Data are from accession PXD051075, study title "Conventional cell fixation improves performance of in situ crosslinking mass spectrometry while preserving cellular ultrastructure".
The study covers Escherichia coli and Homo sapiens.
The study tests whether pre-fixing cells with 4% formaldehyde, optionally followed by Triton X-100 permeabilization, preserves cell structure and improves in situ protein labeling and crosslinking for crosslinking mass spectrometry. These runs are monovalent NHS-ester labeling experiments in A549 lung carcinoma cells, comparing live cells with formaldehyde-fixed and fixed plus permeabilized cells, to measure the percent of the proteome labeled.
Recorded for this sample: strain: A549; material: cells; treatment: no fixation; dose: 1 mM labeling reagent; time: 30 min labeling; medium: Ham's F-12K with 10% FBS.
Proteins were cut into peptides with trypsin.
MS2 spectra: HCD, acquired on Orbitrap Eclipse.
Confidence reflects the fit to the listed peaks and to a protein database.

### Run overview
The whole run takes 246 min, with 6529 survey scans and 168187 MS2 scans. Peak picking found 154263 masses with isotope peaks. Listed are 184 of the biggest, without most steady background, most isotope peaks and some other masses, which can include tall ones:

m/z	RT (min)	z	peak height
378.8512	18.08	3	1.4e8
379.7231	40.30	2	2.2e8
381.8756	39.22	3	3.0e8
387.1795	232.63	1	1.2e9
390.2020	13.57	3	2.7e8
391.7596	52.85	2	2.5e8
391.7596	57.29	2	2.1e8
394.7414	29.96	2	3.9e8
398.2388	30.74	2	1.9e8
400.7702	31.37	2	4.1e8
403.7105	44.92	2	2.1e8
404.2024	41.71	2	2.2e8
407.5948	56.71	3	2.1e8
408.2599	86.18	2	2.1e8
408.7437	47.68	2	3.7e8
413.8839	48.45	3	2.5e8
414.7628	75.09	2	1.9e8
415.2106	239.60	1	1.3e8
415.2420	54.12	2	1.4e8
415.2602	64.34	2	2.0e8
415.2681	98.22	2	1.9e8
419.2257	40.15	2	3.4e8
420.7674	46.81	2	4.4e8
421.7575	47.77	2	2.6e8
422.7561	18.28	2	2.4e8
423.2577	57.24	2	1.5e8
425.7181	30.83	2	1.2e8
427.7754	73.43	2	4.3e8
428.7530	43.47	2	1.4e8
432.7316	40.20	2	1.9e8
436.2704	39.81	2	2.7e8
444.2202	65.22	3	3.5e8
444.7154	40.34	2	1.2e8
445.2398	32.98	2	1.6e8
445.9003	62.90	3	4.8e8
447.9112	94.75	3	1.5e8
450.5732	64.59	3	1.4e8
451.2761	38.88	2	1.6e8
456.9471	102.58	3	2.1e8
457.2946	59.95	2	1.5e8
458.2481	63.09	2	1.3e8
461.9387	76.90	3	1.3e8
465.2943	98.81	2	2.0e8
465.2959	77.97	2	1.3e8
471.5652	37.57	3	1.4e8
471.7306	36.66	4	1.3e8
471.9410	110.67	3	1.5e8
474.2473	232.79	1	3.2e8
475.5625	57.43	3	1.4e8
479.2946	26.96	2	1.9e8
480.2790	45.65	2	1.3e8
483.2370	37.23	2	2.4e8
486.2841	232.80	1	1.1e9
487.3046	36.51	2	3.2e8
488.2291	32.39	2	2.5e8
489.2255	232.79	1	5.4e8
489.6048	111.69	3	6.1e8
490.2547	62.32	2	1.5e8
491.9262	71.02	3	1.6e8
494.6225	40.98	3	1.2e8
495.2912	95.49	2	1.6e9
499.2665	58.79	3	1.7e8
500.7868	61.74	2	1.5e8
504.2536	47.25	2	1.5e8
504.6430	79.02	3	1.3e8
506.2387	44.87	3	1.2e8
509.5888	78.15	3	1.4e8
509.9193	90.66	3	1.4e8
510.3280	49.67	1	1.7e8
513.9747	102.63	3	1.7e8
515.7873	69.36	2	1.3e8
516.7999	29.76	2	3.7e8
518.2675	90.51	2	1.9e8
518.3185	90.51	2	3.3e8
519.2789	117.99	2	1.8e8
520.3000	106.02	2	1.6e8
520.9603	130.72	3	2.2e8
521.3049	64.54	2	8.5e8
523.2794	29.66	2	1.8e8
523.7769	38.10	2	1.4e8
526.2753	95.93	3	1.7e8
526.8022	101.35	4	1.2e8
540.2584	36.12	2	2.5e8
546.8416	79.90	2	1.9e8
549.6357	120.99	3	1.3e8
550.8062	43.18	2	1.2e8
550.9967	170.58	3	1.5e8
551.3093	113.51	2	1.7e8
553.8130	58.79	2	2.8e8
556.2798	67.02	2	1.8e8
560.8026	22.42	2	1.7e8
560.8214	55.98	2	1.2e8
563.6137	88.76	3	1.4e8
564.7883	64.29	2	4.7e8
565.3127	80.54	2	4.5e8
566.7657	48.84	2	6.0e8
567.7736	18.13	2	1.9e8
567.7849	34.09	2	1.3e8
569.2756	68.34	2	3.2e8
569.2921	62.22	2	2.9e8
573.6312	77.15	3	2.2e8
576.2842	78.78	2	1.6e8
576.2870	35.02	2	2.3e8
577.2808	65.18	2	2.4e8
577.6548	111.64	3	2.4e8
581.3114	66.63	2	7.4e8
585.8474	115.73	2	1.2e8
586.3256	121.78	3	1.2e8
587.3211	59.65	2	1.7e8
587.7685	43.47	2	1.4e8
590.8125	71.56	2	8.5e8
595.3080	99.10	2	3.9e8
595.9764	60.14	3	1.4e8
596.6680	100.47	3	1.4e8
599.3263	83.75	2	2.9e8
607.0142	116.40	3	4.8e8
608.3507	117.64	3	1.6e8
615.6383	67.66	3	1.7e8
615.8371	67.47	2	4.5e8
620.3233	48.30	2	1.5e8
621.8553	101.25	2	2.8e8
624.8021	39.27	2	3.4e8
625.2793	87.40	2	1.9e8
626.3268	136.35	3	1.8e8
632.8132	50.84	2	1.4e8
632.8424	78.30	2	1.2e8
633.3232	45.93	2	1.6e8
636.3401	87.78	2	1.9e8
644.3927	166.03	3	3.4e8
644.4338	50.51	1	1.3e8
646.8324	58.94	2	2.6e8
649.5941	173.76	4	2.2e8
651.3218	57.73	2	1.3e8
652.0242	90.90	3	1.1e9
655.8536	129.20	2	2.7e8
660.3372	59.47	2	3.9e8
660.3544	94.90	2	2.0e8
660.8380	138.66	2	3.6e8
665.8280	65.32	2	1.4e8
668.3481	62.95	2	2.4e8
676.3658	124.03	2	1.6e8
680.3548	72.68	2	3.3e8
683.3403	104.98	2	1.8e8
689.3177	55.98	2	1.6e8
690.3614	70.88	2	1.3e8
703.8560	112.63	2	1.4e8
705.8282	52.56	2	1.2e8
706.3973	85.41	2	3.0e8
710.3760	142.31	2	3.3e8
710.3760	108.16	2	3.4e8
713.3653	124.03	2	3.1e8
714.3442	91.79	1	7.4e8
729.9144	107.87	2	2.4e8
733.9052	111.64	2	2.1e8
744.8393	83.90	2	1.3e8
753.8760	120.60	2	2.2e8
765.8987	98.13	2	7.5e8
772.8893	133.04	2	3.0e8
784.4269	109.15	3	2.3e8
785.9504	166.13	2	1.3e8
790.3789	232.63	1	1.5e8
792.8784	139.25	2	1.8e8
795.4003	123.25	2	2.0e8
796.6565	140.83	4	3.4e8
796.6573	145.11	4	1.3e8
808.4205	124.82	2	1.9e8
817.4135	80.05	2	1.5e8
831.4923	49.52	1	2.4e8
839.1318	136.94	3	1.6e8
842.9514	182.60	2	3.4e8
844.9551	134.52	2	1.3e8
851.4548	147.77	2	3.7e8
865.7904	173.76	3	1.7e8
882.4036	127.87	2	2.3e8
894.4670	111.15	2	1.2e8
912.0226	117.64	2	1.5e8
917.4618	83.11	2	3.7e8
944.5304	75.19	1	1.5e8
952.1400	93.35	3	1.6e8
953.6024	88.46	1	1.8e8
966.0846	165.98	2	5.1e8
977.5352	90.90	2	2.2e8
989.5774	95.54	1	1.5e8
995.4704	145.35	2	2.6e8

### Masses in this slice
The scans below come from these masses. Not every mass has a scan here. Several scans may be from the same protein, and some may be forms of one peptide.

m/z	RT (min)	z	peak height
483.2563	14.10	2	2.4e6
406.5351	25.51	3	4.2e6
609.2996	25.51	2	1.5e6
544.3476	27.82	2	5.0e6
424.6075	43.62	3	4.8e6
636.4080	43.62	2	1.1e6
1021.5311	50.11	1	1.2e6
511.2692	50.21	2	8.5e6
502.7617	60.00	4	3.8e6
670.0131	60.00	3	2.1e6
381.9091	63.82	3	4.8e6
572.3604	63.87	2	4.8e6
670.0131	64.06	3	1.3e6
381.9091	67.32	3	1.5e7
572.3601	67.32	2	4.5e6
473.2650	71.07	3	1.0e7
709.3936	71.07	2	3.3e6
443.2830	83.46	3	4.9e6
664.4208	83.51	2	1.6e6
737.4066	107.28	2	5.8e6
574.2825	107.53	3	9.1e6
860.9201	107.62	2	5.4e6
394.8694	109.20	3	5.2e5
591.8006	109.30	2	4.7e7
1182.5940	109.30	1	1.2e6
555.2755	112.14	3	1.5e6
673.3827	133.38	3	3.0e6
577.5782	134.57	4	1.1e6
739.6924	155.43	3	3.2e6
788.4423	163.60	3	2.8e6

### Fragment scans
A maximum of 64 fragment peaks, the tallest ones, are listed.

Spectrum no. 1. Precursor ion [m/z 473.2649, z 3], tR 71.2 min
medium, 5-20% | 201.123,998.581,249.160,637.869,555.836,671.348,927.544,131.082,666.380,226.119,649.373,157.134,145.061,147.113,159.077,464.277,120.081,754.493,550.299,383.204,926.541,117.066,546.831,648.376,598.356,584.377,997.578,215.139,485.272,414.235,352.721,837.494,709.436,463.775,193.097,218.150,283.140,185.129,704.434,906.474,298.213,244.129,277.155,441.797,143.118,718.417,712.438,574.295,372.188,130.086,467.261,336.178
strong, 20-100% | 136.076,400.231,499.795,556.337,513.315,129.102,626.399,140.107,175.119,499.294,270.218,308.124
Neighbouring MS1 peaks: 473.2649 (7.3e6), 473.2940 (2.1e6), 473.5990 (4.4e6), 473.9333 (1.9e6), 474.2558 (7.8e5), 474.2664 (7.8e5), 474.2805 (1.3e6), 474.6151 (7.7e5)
Candidates, best first: {"SGYLAGDKLLPQR": "firm"}
Peak labels: 175.119 -> y1; 400.231 -> y3; 513.315 -> y4; 626.399 -> y5; 754.493 -> y6; 926.541 -> y8; 463.775 -> y8^2; 997.578 -> y9; 499.294 -> y9^2; 555.836 -> y10^2; 145.061 -> b2; 308.124 -> b3; 383.204 -> y3-NH3; 546.831 -> y10-H2O^2; 117.066 -> a2; 467.261 -> precursor-H2O^3; 157.134 -> LA-CO internal; 185.129 -> LA internal; 226.119 -> PQ internal; 244.129 -> DK internal; 249.160 -> YL-CO internal; 277.155 -> YL internal; 372.188 -> AGDK internal; 414.235 -> GDKL internal; 136.076 -> imm Y

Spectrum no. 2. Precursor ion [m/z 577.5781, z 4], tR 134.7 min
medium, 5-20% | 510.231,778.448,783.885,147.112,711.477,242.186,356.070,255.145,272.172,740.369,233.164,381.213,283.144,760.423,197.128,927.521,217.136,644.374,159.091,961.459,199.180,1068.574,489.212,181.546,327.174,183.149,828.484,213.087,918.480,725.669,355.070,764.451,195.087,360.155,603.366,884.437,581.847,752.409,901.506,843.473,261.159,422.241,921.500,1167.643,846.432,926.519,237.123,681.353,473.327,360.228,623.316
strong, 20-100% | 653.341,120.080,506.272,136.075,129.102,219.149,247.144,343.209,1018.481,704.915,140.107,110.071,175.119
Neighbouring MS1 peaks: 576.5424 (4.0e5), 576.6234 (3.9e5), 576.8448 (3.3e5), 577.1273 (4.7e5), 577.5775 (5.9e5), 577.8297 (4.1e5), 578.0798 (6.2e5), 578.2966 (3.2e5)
Candidates, best first: {"FVIK(+56.03)PIDKKAPDFVFYAPR": "speculative", "FVIKPIDKK(+56.03)APDFVFYAPR": "speculative", "FVIKPIDK(+56.03)KAPDFVFYAPR": "speculative"}
Peak labels (first sequence): 175.119 -> y1; 272.172 -> y2; 343.209 -> y3; 506.272 -> y4; 653.341 -> y5; 327.174 -> y5^2; 752.409 -> y6; 247.144 -> b2; 360.228 -> b3; 704.915 -> b12^2; 778.448 -> b13^2; 255.145 -> y2-NH3; 219.149 -> a2; 213.087 -> PD internal; 360.155 -> PDF internal; 120.080 -> imm F; 136.075 -> imm Y

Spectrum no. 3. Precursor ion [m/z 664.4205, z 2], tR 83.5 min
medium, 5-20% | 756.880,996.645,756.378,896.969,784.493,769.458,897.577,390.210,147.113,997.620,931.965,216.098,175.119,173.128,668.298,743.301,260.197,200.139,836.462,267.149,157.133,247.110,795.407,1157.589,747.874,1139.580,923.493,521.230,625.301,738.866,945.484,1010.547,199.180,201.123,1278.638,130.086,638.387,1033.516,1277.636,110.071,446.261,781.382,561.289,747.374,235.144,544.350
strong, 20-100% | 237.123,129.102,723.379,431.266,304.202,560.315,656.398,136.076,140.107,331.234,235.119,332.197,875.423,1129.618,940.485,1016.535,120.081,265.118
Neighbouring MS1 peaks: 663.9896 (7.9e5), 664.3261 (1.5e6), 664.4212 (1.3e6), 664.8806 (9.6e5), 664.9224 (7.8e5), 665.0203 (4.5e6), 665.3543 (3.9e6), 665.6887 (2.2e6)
Candidates, best first: {"K(+56.03)FVIKPIDK(+56.03)K": "good"}
Peak labels: 147.113 -> y1; 331.234 -> y2; 446.261 -> y3; 656.398 -> y5; 784.493 -> y6; 897.577 -> y7; 996.645 -> y8; 332.197 -> b2; 431.266 -> b3; 544.350 -> b4; 129.102 -> y1-H2O; 130.086 -> y1-NH3; 638.387 -> y5-H2O; 157.133 -> a1; 304.202 -> a2; 120.081 -> imm F

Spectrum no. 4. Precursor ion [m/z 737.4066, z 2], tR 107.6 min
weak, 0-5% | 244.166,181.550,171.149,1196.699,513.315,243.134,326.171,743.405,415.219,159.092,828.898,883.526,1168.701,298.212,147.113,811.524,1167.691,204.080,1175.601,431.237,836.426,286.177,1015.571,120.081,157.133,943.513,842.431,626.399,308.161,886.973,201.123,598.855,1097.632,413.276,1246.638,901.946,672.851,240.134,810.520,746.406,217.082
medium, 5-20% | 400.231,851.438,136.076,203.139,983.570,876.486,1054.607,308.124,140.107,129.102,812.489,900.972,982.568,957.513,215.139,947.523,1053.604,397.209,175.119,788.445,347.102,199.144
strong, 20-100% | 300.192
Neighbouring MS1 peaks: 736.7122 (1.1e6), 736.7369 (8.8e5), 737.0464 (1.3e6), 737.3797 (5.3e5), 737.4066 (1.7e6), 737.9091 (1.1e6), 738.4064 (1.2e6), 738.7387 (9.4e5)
Relative to scan 1, this peptide measures about 56.03 Da heavier. Shared peaks include scan 1's b3, y1, y3, y4 and y5. Moved by the same mass: scan 1's y6 to 810.520, y8 to 982.568, y9 to 1053.604.
Candidates, best first: {"SGYLAGDK(+56.03)LLPQR": "good"}
Peak labels: 175.119 -> y1; 400.231 -> y3; 513.315 -> y4; 626.399 -> y5; 810.520 -> y6; 982.568 -> y8; 1053.604 -> y9; 308.124 -> b3; 136.076 -> imm Y

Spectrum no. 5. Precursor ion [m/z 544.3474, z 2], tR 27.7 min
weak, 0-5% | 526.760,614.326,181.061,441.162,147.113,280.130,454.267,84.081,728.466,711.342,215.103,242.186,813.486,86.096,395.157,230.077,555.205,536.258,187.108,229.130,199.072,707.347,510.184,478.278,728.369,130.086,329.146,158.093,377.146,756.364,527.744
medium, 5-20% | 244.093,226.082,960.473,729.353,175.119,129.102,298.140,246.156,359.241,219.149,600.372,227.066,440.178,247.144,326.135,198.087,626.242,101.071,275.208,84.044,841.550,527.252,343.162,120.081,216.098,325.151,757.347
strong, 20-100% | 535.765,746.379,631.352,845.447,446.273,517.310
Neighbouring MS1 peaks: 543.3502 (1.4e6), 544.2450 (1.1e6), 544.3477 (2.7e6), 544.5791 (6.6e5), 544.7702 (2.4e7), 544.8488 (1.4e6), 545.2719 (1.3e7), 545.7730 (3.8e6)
Candidates, best first: {"FVIKPIDKK": "good"}
Peak labels: 147.113 -> y1; 275.208 -> y2; 600.372 -> y5; 728.466 -> y6; 841.550 -> y7; 247.144 -> b2; 813.486 -> b7; 129.102 -> y1-H2O; 130.086 -> y1-NH3; 219.149 -> a2; 84.081 -> imm K-NH3; 86.096 -> imm L/I; 120.081 -> imm F
Apparently also in the isolation window: QDVDNASLAR (2+), giving 175.119 -> y1; 244.093 -> b2; 246.156 -> y2; 343.162 -> b3; 359.241 -> y3; 446.273 -> y4; 517.310 -> y5; 631.352 -> y6; 746.379 -> y7; 845.447 -> y8; 960.473 -> y9

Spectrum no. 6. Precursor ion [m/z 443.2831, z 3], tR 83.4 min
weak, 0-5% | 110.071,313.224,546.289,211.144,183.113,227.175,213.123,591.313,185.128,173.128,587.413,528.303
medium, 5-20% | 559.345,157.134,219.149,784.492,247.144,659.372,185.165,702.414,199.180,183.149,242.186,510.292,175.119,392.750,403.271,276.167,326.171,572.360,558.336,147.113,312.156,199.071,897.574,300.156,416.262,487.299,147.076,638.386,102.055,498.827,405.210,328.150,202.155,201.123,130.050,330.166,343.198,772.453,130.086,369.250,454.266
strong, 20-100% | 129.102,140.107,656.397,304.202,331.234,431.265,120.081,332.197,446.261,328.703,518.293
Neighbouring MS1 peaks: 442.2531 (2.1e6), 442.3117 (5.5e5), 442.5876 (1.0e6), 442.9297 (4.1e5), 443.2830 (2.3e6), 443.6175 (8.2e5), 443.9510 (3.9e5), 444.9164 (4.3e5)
Same neutral mass as scan 3, at another charge and at about the same time. Shared peaks include that scan's b2, b3, y1, y2, y3, y5, y6 and y7.
Candidates, best first: {"K(+56.03)FVIKPIDK(+56.03)K": "fair", "(+56.03)-KFVIKPIDK(+56.03)K": "speculative"}
Peak labels (first sequence): 147.113 -> y1; 331.234 -> y2; 446.261 -> y3; 559.345 -> y4; 656.397 -> y5; 328.703 -> y5^2; 784.492 -> y6; 392.750 -> y6^2; 897.574 -> y7; 498.827 -> y8^2; 572.360 -> y9^2; 332.197 -> b2; 431.265 -> b3; 129.102 -> y1-H2O; 130.086 -> y1-NH3; 313.224 -> y2-H2O; 638.386 -> y5-H2O; 157.134 -> a1; 304.202 -> a2; 403.271 -> a3; 183.149 -> PI-CO internal; 211.144 -> PI internal; 219.149 -> FV-CO internal; 242.186 -> IK internal; 247.144 -> FV internal; 300.156 -> DK(+56.03) internal; 326.171 -> PID internal; 454.266 -> KPID internal; 510.292 -> PIDK(+56.03) internal; 120.081 -> imm F

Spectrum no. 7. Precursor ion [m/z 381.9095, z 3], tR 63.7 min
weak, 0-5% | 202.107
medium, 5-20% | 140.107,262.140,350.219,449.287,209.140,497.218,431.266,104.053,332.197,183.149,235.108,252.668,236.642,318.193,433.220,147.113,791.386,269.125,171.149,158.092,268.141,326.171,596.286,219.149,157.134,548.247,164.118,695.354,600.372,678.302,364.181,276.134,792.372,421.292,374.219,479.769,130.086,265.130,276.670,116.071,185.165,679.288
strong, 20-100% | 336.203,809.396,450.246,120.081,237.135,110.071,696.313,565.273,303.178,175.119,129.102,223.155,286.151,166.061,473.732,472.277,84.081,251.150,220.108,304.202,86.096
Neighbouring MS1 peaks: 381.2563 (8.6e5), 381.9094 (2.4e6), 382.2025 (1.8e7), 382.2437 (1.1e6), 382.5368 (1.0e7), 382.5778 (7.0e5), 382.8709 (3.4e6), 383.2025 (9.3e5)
Relative to scan 3, this peptide measures about 184.12 Da lighter. The peaks in common include scan 3's b2, b3 and y1. Moved by the same mass: scan 3's y3 to 262.140 (y2 here), y5 to 472.277 (y4 here), y6 to 600.372 (y5 here).
Candidates, best first: {"K(+56.03)FVIKPIDK": "fair"}
Peak labels: 147.113 -> y1; 262.140 -> y2; 472.277 -> y4; 236.642 -> y4^2; 600.372 -> y5; 332.197 -> b2; 431.266 -> b3; 129.102 -> y1-H2O; 130.086 -> y1-NH3; 157.134 -> a1; 304.202 -> a2; 84.081 -> imm K-NH3; 86.096 -> imm L/I; 120.081 -> imm F

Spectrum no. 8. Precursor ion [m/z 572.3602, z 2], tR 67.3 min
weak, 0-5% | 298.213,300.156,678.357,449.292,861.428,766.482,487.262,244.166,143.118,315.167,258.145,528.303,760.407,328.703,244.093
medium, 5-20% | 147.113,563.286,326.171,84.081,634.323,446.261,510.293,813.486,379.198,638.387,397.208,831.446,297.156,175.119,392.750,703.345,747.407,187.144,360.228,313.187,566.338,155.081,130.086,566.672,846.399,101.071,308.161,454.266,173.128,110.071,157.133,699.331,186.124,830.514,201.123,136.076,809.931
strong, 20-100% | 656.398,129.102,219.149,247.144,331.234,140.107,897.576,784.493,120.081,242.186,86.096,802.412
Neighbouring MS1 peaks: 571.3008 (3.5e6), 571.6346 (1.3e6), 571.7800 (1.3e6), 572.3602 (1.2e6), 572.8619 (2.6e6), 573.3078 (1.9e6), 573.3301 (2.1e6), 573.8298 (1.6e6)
Relative to scan 5, the neutral mass is about 56.03 Da heavier. Recurring here: scan 5's b2, b7 and y1. Moved by the same mass: that scan's y2 to 331.234, y5 to 656.398, y6 to 784.493, y7 to 897.576.
Candidates, best first: {"FVIKPIDK(+56.03)K": "good"}
Peak labels: 147.113 -> y1; 331.234 -> y2; 446.261 -> y3; 656.398 -> y5; 328.703 -> y5^2; 784.493 -> y6; 392.750 -> y6^2; 897.576 -> y7; 449.292 -> y7^2; 247.144 -> b2; 360.228 -> b3; 813.486 -> b7; 129.102 -> y1-H2O; 130.086 -> y1-NH3; 638.387 -> y5-H2O; 766.482 -> y6-H2O; 219.149 -> a2; 242.186 -> IK internal; 300.156 -> DK(+56.03) internal; 326.171 -> PID internal; 454.266 -> KPID internal; 510.293 -> PIDK(+56.03) internal; 84.081 -> imm K-NH3; 86.096 -> imm L/I; 120.081 -> imm F

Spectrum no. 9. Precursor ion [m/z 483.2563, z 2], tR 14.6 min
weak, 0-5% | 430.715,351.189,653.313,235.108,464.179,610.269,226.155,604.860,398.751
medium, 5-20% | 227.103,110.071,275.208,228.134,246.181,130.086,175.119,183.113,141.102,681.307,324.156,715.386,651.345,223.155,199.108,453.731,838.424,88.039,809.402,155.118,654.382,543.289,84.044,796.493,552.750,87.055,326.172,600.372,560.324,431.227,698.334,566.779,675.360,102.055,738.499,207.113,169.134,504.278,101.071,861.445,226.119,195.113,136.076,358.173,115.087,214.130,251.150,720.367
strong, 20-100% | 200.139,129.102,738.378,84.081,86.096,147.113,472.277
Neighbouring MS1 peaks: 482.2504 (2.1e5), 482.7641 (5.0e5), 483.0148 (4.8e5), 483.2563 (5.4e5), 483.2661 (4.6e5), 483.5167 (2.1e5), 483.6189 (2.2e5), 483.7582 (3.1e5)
Candidates, best first: {"NISFNDKK": "firm"}
Peak labels: 147.113 -> y1; 275.208 -> y2; 504.278 -> y4; 651.345 -> y5; 738.378 -> y6; 228.134 -> b2; 129.102 -> y1-H2O; 130.086 -> y1-NH3; 720.367 -> y6-H2O; 87.055 -> a1; 200.139 -> a2; 358.173 -> NDK internal; 464.179 -> SFND internal; 84.081 -> imm K-NH3; 86.096 -> imm L/I; 88.039 -> imm D
Apparently also in the isolation window: GRHNSEKPPEPVKPEVK (4+), giving 214.130 -> b2; 246.181 -> y2; 351.189 -> b3; 472.277 -> y4; 600.372 -> y5; 681.307 -> b6; 796.493 -> y7; 809.402 -> b7

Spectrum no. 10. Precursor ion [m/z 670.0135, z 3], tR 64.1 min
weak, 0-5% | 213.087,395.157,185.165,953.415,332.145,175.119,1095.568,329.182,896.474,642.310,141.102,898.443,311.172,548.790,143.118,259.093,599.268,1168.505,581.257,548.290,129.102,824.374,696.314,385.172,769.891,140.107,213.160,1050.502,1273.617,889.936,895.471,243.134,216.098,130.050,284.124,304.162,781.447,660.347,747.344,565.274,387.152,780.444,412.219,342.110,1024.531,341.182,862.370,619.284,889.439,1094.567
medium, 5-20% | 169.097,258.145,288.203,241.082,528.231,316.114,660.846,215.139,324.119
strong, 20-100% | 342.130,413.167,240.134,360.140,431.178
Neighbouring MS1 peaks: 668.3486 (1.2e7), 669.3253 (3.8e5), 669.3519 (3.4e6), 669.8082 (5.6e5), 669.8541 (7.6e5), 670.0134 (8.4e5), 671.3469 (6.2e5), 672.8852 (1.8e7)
Candidates, best first: {"VLEQHKLNK(+56.03)DQWEER": "speculative"}
Peak labels: 175.119 -> y1; 304.162 -> y2; 619.284 -> y4; 747.344 -> y5; 862.370 -> y6; 1273.617 -> y9; 769.891 -> y11^2; 898.443 -> y13^2; 213.160 -> b2; 889.439 -> y13-H2O^2; 185.165 -> a2; 889.936 -> y13-H2O^2 iso1

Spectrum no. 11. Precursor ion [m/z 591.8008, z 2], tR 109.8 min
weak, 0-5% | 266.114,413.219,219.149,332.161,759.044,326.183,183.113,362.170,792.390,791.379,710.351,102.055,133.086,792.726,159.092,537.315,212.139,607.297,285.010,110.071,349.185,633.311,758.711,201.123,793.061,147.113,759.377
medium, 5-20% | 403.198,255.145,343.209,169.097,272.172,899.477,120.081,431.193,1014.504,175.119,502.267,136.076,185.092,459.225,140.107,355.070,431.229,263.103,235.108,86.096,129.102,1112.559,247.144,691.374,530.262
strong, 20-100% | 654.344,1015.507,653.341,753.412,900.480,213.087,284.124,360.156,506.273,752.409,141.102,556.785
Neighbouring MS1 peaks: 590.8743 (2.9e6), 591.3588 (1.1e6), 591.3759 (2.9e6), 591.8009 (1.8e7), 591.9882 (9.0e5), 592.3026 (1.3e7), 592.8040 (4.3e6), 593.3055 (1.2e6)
Candidates, best first: {"APDFVFYAPR": "firm"}
Peak labels: 175.119 -> y1; 272.172 -> y2; 343.209 -> y3; 506.273 -> y4; 653.341 -> y5; 752.409 -> y6; 899.477 -> y7; 1014.504 -> y8; 169.097 -> b2; 284.124 -> b3; 431.193 -> b4; 530.262 -> b5; 255.145 -> y2-NH3; 326.183 -> y3-NH3; 266.114 -> b3-H2O; 141.102 -> a2; 403.198 -> a4; 502.267 -> a5; 332.161 -> YAP internal; 360.156 -> PDF internal; 362.170 -> DFV internal; 459.225 -> PDFV internal; 120.081 -> imm F; 136.076 -> imm Y

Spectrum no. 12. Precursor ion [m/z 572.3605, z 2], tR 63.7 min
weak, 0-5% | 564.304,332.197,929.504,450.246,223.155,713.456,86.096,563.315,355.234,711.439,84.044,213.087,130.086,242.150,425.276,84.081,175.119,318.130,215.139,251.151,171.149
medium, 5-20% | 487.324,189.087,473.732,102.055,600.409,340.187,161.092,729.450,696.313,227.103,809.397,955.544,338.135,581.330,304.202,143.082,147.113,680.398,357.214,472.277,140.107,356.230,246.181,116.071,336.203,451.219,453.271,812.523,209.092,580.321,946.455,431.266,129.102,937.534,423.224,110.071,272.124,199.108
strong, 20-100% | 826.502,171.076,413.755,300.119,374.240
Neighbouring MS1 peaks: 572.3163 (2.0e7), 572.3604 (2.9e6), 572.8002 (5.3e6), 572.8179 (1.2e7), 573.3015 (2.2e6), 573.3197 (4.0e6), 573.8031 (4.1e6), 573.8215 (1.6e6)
Candidates, best first: {"K(+56.03)FVIKPIDK": "tentative"}
Peak labels: 147.113 -> y1; 472.277 -> y4; 713.456 -> y6; 812.523 -> y7; 332.197 -> b2; 431.266 -> b3; 129.102 -> y1-H2O; 130.086 -> y1-NH3; 357.214 -> y3-H2O; 304.202 -> a2; 84.081 -> imm K-NH3; 86.096 -> imm L/I

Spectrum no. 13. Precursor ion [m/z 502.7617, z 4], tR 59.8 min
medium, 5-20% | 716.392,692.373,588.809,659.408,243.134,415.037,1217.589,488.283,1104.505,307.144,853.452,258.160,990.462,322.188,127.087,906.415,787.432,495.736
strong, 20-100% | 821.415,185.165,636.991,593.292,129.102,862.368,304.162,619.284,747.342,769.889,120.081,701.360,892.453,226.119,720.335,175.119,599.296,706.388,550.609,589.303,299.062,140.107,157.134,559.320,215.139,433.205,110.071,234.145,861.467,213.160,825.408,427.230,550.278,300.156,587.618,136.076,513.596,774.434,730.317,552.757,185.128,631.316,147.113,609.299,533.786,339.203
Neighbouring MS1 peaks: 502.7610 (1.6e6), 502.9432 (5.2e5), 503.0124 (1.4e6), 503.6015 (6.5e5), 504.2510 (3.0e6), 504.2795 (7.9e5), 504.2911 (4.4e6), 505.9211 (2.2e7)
Candidates, best first: {"VLEQHK(+56.03)LNKDQWEER": "good"}
Peak labels: 175.119 -> y1; 304.162 -> y2; 433.205 -> y3; 619.284 -> y4; 747.342 -> y5; 862.368 -> y6; 990.462 -> y7; 495.736 -> y7^2; 1104.505 -> y8; 552.757 -> y8^2; 1217.589 -> y9; 609.299 -> y9^2; 701.360 -> y10^2; 769.889 -> y11^2; 513.596 -> y11^3; 599.296 -> y13^3; 636.991 -> y14^3; 213.160 -> b2; 730.317 -> y5-NH3; 825.408 -> y12-NH3^2; 185.165 -> a2; 215.139 -> LE-CO internal; 243.134 -> LE internal; 322.188 -> HK(+56.03) internal; 110.071 -> imm H

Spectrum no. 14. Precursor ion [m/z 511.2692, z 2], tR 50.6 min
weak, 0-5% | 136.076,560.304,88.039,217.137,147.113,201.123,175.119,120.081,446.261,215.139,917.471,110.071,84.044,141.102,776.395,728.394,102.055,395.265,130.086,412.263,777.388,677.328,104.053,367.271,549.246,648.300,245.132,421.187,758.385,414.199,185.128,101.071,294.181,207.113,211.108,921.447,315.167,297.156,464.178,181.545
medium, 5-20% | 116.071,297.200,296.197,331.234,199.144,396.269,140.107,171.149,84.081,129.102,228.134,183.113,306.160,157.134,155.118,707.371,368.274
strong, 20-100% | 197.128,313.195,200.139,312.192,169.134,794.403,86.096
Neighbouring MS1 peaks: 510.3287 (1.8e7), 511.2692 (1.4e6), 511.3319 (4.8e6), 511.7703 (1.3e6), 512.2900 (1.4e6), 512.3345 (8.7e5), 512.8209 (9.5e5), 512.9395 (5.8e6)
Compared with scan 9, this peptide measures about 56.03 Da heavier. Shared peaks include scan 9's b2 and y1. Shifted by that mass: scan 9's y2 to 331.234, y4 to 560.304, y5 to 707.371, y6 to 794.403.
Candidates, best first: {"NISFNDK(+56.03)K": "good"}
Peak labels: 147.113 -> y1; 331.234 -> y2; 446.261 -> y3; 560.304 -> y4; 707.371 -> y5; 794.403 -> y6; 228.134 -> b2; 315.167 -> b3; 129.102 -> y1-H2O; 130.086 -> y1-NH3; 776.395 -> y6-H2O; 211.108 -> b2-NH3; 297.156 -> b3-H2O; 200.139 -> a2; 414.199 -> NDK(+56.03) internal; 464.178 -> SFND internal; 84.081 -> imm K-NH3; 86.096 -> imm L/I; 88.039 -> imm D; 120.081 -> imm F

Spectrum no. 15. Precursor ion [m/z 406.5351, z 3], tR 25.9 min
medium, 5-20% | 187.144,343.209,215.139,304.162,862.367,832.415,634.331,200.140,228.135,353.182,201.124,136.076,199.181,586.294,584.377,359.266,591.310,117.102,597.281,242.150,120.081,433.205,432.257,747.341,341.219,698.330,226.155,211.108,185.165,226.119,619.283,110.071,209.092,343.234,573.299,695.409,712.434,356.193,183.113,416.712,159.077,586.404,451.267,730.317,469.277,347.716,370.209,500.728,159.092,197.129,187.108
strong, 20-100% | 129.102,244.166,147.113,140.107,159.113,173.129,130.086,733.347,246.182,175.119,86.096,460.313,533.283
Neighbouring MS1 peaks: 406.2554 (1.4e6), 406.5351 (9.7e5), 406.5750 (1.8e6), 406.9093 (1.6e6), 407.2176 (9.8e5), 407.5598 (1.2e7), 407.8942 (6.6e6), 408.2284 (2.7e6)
Relative to scan 13, this peptide measures about 790.43 Da lighter. The peaks in common include that scan's y1, y2, y3, y4, y5 and y6.
Candidates, best first: {"LNKDQWEER": "firm"}
Peak labels: 175.119 -> y1; 304.162 -> y2; 433.205 -> y3; 619.283 -> y4; 747.341 -> y5; 862.367 -> y6; 228.135 -> b2; 730.317 -> y5-NH3; 211.108 -> b2-NH3; 200.140 -> a2; 86.096 -> imm L/I; 159.092 -> imm W
Apparently also in the isolation window: VQQLVPK (2+), giving 147.113 -> y1; 244.166 -> y2; 343.234 -> y3; 356.193 -> b3; 469.277 -> b4; 584.377 -> y5; 712.434 -> y6

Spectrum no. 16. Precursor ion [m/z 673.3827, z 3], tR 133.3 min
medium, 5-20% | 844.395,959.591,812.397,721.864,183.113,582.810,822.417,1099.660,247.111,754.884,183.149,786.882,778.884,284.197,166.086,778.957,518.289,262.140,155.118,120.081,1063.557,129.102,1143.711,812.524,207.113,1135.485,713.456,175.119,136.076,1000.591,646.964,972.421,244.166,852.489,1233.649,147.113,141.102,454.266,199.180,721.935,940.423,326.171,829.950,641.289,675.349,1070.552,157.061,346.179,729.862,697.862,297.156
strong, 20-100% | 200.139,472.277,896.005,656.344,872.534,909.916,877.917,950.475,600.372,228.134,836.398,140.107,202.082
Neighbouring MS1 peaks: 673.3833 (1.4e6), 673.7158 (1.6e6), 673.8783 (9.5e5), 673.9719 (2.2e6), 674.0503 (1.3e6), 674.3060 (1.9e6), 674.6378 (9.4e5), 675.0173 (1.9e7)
Candidates, best first: {"NISFNDK(+56.03)K(+56.03)FVIKPIDK": "good"}
Peak labels: 147.113 -> y1; 262.140 -> y2; 472.277 -> y4; 600.372 -> y5; 713.456 -> y6; 812.524 -> y7; 959.591 -> y8; 1143.711 -> y9; 721.935 -> y11^2; 778.957 -> y12^2; 852.489 -> y13^2; 896.005 -> y14^2; 228.134 -> b2; 129.102 -> y1-H2O; 454.266 -> y4-H2O; 297.156 -> b3-H2O; 200.139 -> a2; 326.171 -> PID internal; 120.081 -> imm F

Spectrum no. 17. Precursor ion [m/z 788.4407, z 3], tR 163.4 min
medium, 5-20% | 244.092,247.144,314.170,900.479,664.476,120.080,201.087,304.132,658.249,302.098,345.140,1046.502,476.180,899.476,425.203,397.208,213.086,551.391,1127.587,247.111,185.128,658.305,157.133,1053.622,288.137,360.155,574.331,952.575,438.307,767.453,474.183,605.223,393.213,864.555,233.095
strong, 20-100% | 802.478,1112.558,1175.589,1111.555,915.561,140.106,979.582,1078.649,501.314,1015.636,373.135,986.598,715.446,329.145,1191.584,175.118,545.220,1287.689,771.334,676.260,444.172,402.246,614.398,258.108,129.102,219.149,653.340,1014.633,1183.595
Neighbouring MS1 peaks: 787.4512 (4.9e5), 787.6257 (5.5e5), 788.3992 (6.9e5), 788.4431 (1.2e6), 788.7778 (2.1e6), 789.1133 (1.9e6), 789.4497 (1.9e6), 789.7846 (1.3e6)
Candidates, best first: {"FVIKPIDK(+56.03)K(+56.03)APDFVFYAPR": "speculative", "FVIK(+56.03)PIDKK(+56.03)APDFVFYAPR": "speculative", "FVIK(+56.03)PIDK(+56.03)KAPDFVFYAPR": "speculative"}
Peak labels (first sequence): 175.118 -> y1; 653.340 -> y5; 899.476 -> y7; 1111.555 -> y9; 247.144 -> b2; 219.149 -> a2; 120.080 -> imm F

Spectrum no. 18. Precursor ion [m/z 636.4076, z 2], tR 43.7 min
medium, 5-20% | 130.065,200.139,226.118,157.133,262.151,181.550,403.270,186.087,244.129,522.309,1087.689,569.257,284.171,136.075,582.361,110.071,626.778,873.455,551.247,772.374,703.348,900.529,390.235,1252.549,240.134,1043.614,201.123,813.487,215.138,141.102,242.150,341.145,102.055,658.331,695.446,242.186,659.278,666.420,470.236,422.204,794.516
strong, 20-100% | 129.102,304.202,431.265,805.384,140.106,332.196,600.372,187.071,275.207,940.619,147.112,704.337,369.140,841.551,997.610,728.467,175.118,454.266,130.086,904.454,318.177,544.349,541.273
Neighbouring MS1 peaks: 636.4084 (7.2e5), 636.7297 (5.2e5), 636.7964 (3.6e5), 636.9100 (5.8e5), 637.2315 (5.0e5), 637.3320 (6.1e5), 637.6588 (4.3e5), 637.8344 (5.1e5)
Against scan 3, the neutral mass is about 56.03 Da lighter. Recurring here: scan 3's b2, b3, b4 and y1. Shifted by that mass: scan 3's y2 to 275.207, y3 to 390.235, y5 to 600.372, y6 to 728.467, y7 to 841.551.
Candidates, best first: {"K(+56.03)FVIKPIDKK": "good"}
Peak labels: 147.112 -> y1; 275.207 -> y2; 390.235 -> y3; 600.372 -> y5; 728.467 -> y6; 841.551 -> y7; 940.619 -> y8; 1087.689 -> y9; 332.196 -> b2; 431.265 -> b3; 544.349 -> b4; 997.610 -> b8; 129.102 -> y1-H2O; 130.086 -> y1-NH3; 582.361 -> y5-H2O; 157.133 -> a1; 304.202 -> a2; 403.270 -> a3; 242.186 -> IK internal; 244.129 -> DK internal; 454.266 -> KPID internal

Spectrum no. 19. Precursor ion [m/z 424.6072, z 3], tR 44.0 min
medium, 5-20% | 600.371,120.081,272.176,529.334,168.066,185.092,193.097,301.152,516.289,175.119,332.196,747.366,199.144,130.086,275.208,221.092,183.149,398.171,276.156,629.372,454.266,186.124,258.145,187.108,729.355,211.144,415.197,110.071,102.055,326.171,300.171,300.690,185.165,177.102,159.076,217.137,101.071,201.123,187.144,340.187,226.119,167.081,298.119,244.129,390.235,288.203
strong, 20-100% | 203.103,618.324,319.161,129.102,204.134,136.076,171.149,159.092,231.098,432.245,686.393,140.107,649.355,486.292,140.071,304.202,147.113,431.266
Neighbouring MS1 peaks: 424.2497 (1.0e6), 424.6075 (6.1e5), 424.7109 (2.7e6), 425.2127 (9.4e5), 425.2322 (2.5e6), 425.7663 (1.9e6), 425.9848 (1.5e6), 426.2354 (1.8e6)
Same neutral mass as scan 18, at another charge and at about the same time. Shared peaks include that scan's b2, b3, y1, y2, y3 and y5.
Candidates, best first: {"K(+56.03)FVIKPIDKK": "fair"}
Peak labels: 147.113 -> y1; 275.208 -> y2; 390.235 -> y3; 600.371 -> y5; 300.690 -> y5^2; 332.196 -> b2; 431.266 -> b3; 129.102 -> y1-H2O; 130.086 -> y1-NH3; 187.108 -> y3-NH3^2; 486.292 -> y4-NH3; 304.202 -> a2; 120.081 -> imm F

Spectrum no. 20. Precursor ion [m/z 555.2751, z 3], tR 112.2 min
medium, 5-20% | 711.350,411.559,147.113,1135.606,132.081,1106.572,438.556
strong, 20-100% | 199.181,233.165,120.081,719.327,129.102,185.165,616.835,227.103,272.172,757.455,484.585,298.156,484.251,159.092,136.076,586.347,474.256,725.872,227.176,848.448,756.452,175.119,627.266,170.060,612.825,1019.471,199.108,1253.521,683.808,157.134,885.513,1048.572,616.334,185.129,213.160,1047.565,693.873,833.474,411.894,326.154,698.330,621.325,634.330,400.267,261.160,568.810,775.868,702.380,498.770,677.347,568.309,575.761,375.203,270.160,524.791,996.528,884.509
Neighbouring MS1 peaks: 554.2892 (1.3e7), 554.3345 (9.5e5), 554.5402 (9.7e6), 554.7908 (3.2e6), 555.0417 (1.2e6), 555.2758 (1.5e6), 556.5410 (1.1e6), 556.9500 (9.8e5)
Candidates, best first: {"ILALCMGNHELYMR": "firm"}
Peak labels: 175.119 -> y1; 711.350 -> y5; 1019.471 -> y8; 575.761 -> y9^2; 1253.521 -> y10; 627.266 -> y10^2; 683.808 -> y11^2; 719.327 -> y12^2; 775.868 -> y13^2; 227.176 -> b2; 199.181 -> a2; 136.076 -> imm Y

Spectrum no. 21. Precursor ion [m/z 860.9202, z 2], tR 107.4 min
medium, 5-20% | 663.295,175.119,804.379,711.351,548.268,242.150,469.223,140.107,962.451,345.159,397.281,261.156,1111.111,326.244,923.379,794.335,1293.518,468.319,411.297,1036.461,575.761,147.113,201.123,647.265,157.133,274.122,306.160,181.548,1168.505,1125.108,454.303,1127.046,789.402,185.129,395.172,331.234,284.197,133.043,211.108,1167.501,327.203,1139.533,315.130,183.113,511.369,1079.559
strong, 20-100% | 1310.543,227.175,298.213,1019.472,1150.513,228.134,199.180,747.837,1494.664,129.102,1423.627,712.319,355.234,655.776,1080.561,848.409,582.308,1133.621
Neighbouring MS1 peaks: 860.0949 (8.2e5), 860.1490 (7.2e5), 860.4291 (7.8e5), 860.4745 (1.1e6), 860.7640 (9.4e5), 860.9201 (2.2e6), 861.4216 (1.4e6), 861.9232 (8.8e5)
Against scan 20, this peptide measures about 57.02 Da heavier. Shared peaks include that scan's b2, y1, y5, y8 and y9^2. Moved by the same mass, divided by the ion's charge: that scan's y10 to 1310.543, y10^2 to 655.776, y11^2 to 712.319, y12^2 to 747.837, y13^2 to 804.379.
Candidates, best first: {"ILALC(+57.02)MGNHELYMR": "firm"}
Peak labels: 175.119 -> y1; 306.160 -> y2; 469.223 -> y3; 582.308 -> y4; 711.351 -> y5; 848.409 -> y6; 962.451 -> y7; 1019.472 -> y8; 1150.513 -> y9; 575.761 -> y9^2; 1310.543 -> y10; 655.776 -> y10^2; 1423.627 -> y11; 712.319 -> y11^2; 1494.664 -> y12; 747.837 -> y12^2; 804.379 -> y13^2; 227.175 -> b2; 298.213 -> b3; 411.297 -> b4; 1139.533 -> b10; 1293.518 -> y10-NH3; 647.265 -> y10-NH3^2; 199.180 -> a2; 157.133 -> LA-CO internal; 185.129 -> LA internal; 274.122 -> LC(+57.02) internal; 345.159 -> ALC(+57.02) internal; 133.043 -> imm C(cam)
Apparently also in the isolation window: LNVTEQEKIDKLMIEMDGTENK (3+), giving 147.113 -> y1; 228.134 -> b2; 261.156 -> y2; 327.203 -> b3; 548.268 -> y5; 663.295 -> y6; 794.335 -> y7; 923.379 -> y8; 1036.461 -> y9; 1167.501 -> y10

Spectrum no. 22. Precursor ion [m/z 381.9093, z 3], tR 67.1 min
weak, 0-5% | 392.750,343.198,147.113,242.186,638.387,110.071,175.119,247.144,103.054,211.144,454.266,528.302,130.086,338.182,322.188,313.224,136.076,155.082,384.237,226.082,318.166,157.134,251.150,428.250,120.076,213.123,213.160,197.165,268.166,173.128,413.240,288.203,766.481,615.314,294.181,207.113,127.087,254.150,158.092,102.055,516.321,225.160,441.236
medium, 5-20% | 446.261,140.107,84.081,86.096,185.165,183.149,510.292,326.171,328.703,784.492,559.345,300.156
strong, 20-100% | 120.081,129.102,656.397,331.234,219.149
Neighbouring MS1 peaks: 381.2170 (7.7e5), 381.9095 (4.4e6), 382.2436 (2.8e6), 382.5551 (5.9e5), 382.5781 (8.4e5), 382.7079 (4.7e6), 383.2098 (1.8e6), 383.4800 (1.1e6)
Same neutral mass as scan 8, at another charge and at about the same time. Recurring here: that scan's b2, y1, y2, y3, y5, y5^2, y6 and y6^2.
Candidates, best first: {"FVIKPIDK(+56.03)K": "good"}
Peak labels: 147.113 -> y1; 331.234 -> y2; 446.261 -> y3; 559.345 -> y4; 656.397 -> y5; 328.703 -> y5^2; 784.492 -> y6; 392.750 -> y6^2; 247.144 -> b2; 129.102 -> y1-H2O; 130.086 -> y1-NH3; 313.224 -> y2-H2O; 428.250 -> y3-H2O; 638.387 -> y5-H2O; 766.481 -> y6-H2O; 384.237 -> y6-NH3^2; 219.149 -> a2; 183.149 -> PI-CO internal; 185.165 -> VI-CO internal; 211.144 -> PI internal; 213.160 -> VI internal; 242.186 -> IK internal; 300.156 -> DK(+56.03) internal; 326.171 -> PID internal; 413.240 -> IDK(+56.03) internal; 454.266 -> KPID internal; 510.292 -> PIDK(+56.03) internal; 84.081 -> imm K-NH3; 86.096 -> imm L/I; 120.081 -> imm F

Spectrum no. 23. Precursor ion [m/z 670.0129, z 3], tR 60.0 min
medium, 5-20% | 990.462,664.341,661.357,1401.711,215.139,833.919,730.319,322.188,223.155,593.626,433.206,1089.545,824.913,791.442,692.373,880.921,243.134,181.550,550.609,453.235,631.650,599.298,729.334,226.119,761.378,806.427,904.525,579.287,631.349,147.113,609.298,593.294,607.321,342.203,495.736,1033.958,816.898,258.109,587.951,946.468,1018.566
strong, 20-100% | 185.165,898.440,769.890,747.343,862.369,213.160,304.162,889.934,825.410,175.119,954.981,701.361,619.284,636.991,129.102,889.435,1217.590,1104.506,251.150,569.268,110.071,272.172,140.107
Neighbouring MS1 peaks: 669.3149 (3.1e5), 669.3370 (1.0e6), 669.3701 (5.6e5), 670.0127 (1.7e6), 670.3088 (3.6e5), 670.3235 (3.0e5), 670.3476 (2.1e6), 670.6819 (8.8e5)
Same neutral mass as scan 13, at another charge and at about the same time. Recurring here: scan 13's y7^2, y8, y9, y9^2, y10^2, y11^2, y13^3 and y14^3.
Candidates, best first: {"VLEQHK(+56.03)LNKDQWEER": "good"}
Peak labels: 175.119 -> y1; 304.162 -> y2; 433.206 -> y3; 619.284 -> y4; 747.343 -> y5; 862.369 -> y6; 990.462 -> y7; 495.736 -> y7^2; 1104.506 -> y8; 1217.590 -> y9; 609.298 -> y9^2; 1401.711 -> y10; 701.361 -> y10^2; 769.890 -> y11^2; 833.919 -> y12^2; 898.440 -> y13^2; 599.298 -> y13^3; 954.981 -> y14^2; 636.991 -> y14^3; 213.160 -> b2; 342.203 -> b3; 607.321 -> b5; 791.442 -> b6; 904.525 -> b7; 1018.566 -> b8; 631.349 -> b10^2; 729.334 -> y5-H2O; 730.319 -> y5-NH3; 761.378 -> y11-NH3^2; 824.913 -> y12-H2O^2; 825.410 -> y12-NH3^2; 889.435 -> y13-H2O^2; 889.934 -> y13-NH3^2; 946.468 -> y14-NH3^2; 453.235 -> b4-NH3; 185.165 -> a2; 664.341 -> precursor-NH3^3; 215.139 -> LE-CO internal; 243.134 -> LE internal; 258.109 -> EQ internal; 322.188 -> HK(+56.03) internal; 579.287 -> EQHK(+56.03) internal; 110.071 -> imm H

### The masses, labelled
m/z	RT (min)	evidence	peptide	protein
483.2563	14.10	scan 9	NISFNDKK	MSN (or a close relative)
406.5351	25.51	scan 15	LNKDQWEER	MSN
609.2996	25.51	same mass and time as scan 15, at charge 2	LNKDQWEER	MSN
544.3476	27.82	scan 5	FVIKPIDKK	MSN (or a close relative)
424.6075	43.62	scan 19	K(+56.03)FVIKPIDKK (uncertain)	MSN (or a close relative), if the peptide is right
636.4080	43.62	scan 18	K(+56.03)FVIKPIDKK	MSN (or a close relative)
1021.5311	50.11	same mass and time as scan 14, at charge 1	NISFNDK(+56.03)K	MSN (or a close relative)
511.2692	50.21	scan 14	NISFNDK(+56.03)K	MSN (or a close relative)
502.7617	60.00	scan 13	VLEQHK(+56.03)LNKDQWEER	MSN
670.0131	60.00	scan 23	VLEQHK(+56.03)LNKDQWEER	MSN
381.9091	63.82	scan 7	K(+56.03)FVIKPIDK (uncertain)	MSN (or a close relative), if the peptide is right
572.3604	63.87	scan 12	K(+56.03)FVIKPIDK (only a guess)	MSN (or a close relative), if the peptide is right
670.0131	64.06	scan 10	VLEQHKLNK(+56.03)DQWEER (only a guess)	MSN, if the peptide is right
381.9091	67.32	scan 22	FVIKPIDK(+56.03)K	MSN (or a close relative)
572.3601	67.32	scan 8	FVIKPIDK(+56.03)K	MSN (or a close relative)
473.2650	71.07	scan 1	SGYLAGDKLLPQR	MSN
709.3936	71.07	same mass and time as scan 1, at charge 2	SGYLAGDKLLPQR	MSN
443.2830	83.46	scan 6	K(+56.03)FVIKPIDK(+56.03)K (site uncertain)	MSN (or a close relative)
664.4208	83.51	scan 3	K(+56.03)FVIKPIDK(+56.03)K	MSN (or a close relative)
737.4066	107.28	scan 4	SGYLAGDK(+56.03)LLPQR	MSN
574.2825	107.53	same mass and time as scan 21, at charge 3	ILALC(+57.02)MGNHELYMR	MSN (or a close relative)
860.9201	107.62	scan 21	ILALC(+57.02)MGNHELYMR	MSN (or a close relative)
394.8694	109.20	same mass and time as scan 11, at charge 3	APDFVFYAPR	MSN (or a close relative)
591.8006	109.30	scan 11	APDFVFYAPR	MSN (or a close relative)
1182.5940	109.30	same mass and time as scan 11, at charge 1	APDFVFYAPR	MSN (or a close relative)
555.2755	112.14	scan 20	ILALCMGNHELYMR	MSN (or a close relative)
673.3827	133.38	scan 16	NISFNDK(+56.03)K(+56.03)FVIKPIDK	MSN (or a close relative)
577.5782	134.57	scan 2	FVIK(+56.03)PIDKKAPDFVFYAPR (site uncertain)	MSN (or a close relative)
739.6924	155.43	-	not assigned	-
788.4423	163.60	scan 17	FVIKPIDK(+56.03)K(+56.03)APDFVFYAPR (only a guess)	MSN (or a close relative), if the peptide is right

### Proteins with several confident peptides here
- Scans 1, 2, 3, 4, 5, 6, 8, 9, 11, 13, 14, 15, 16, 18, 20, 21, 22 and 23: 10 peptides of Moesin (MSN, P26038). These scans cover residues 144-171, 247-273 and 280-293 of its 577 residues. 7 of the peptides could also come from a close relative. Scans 7, 10, 12, 17 and 19 may belong here too.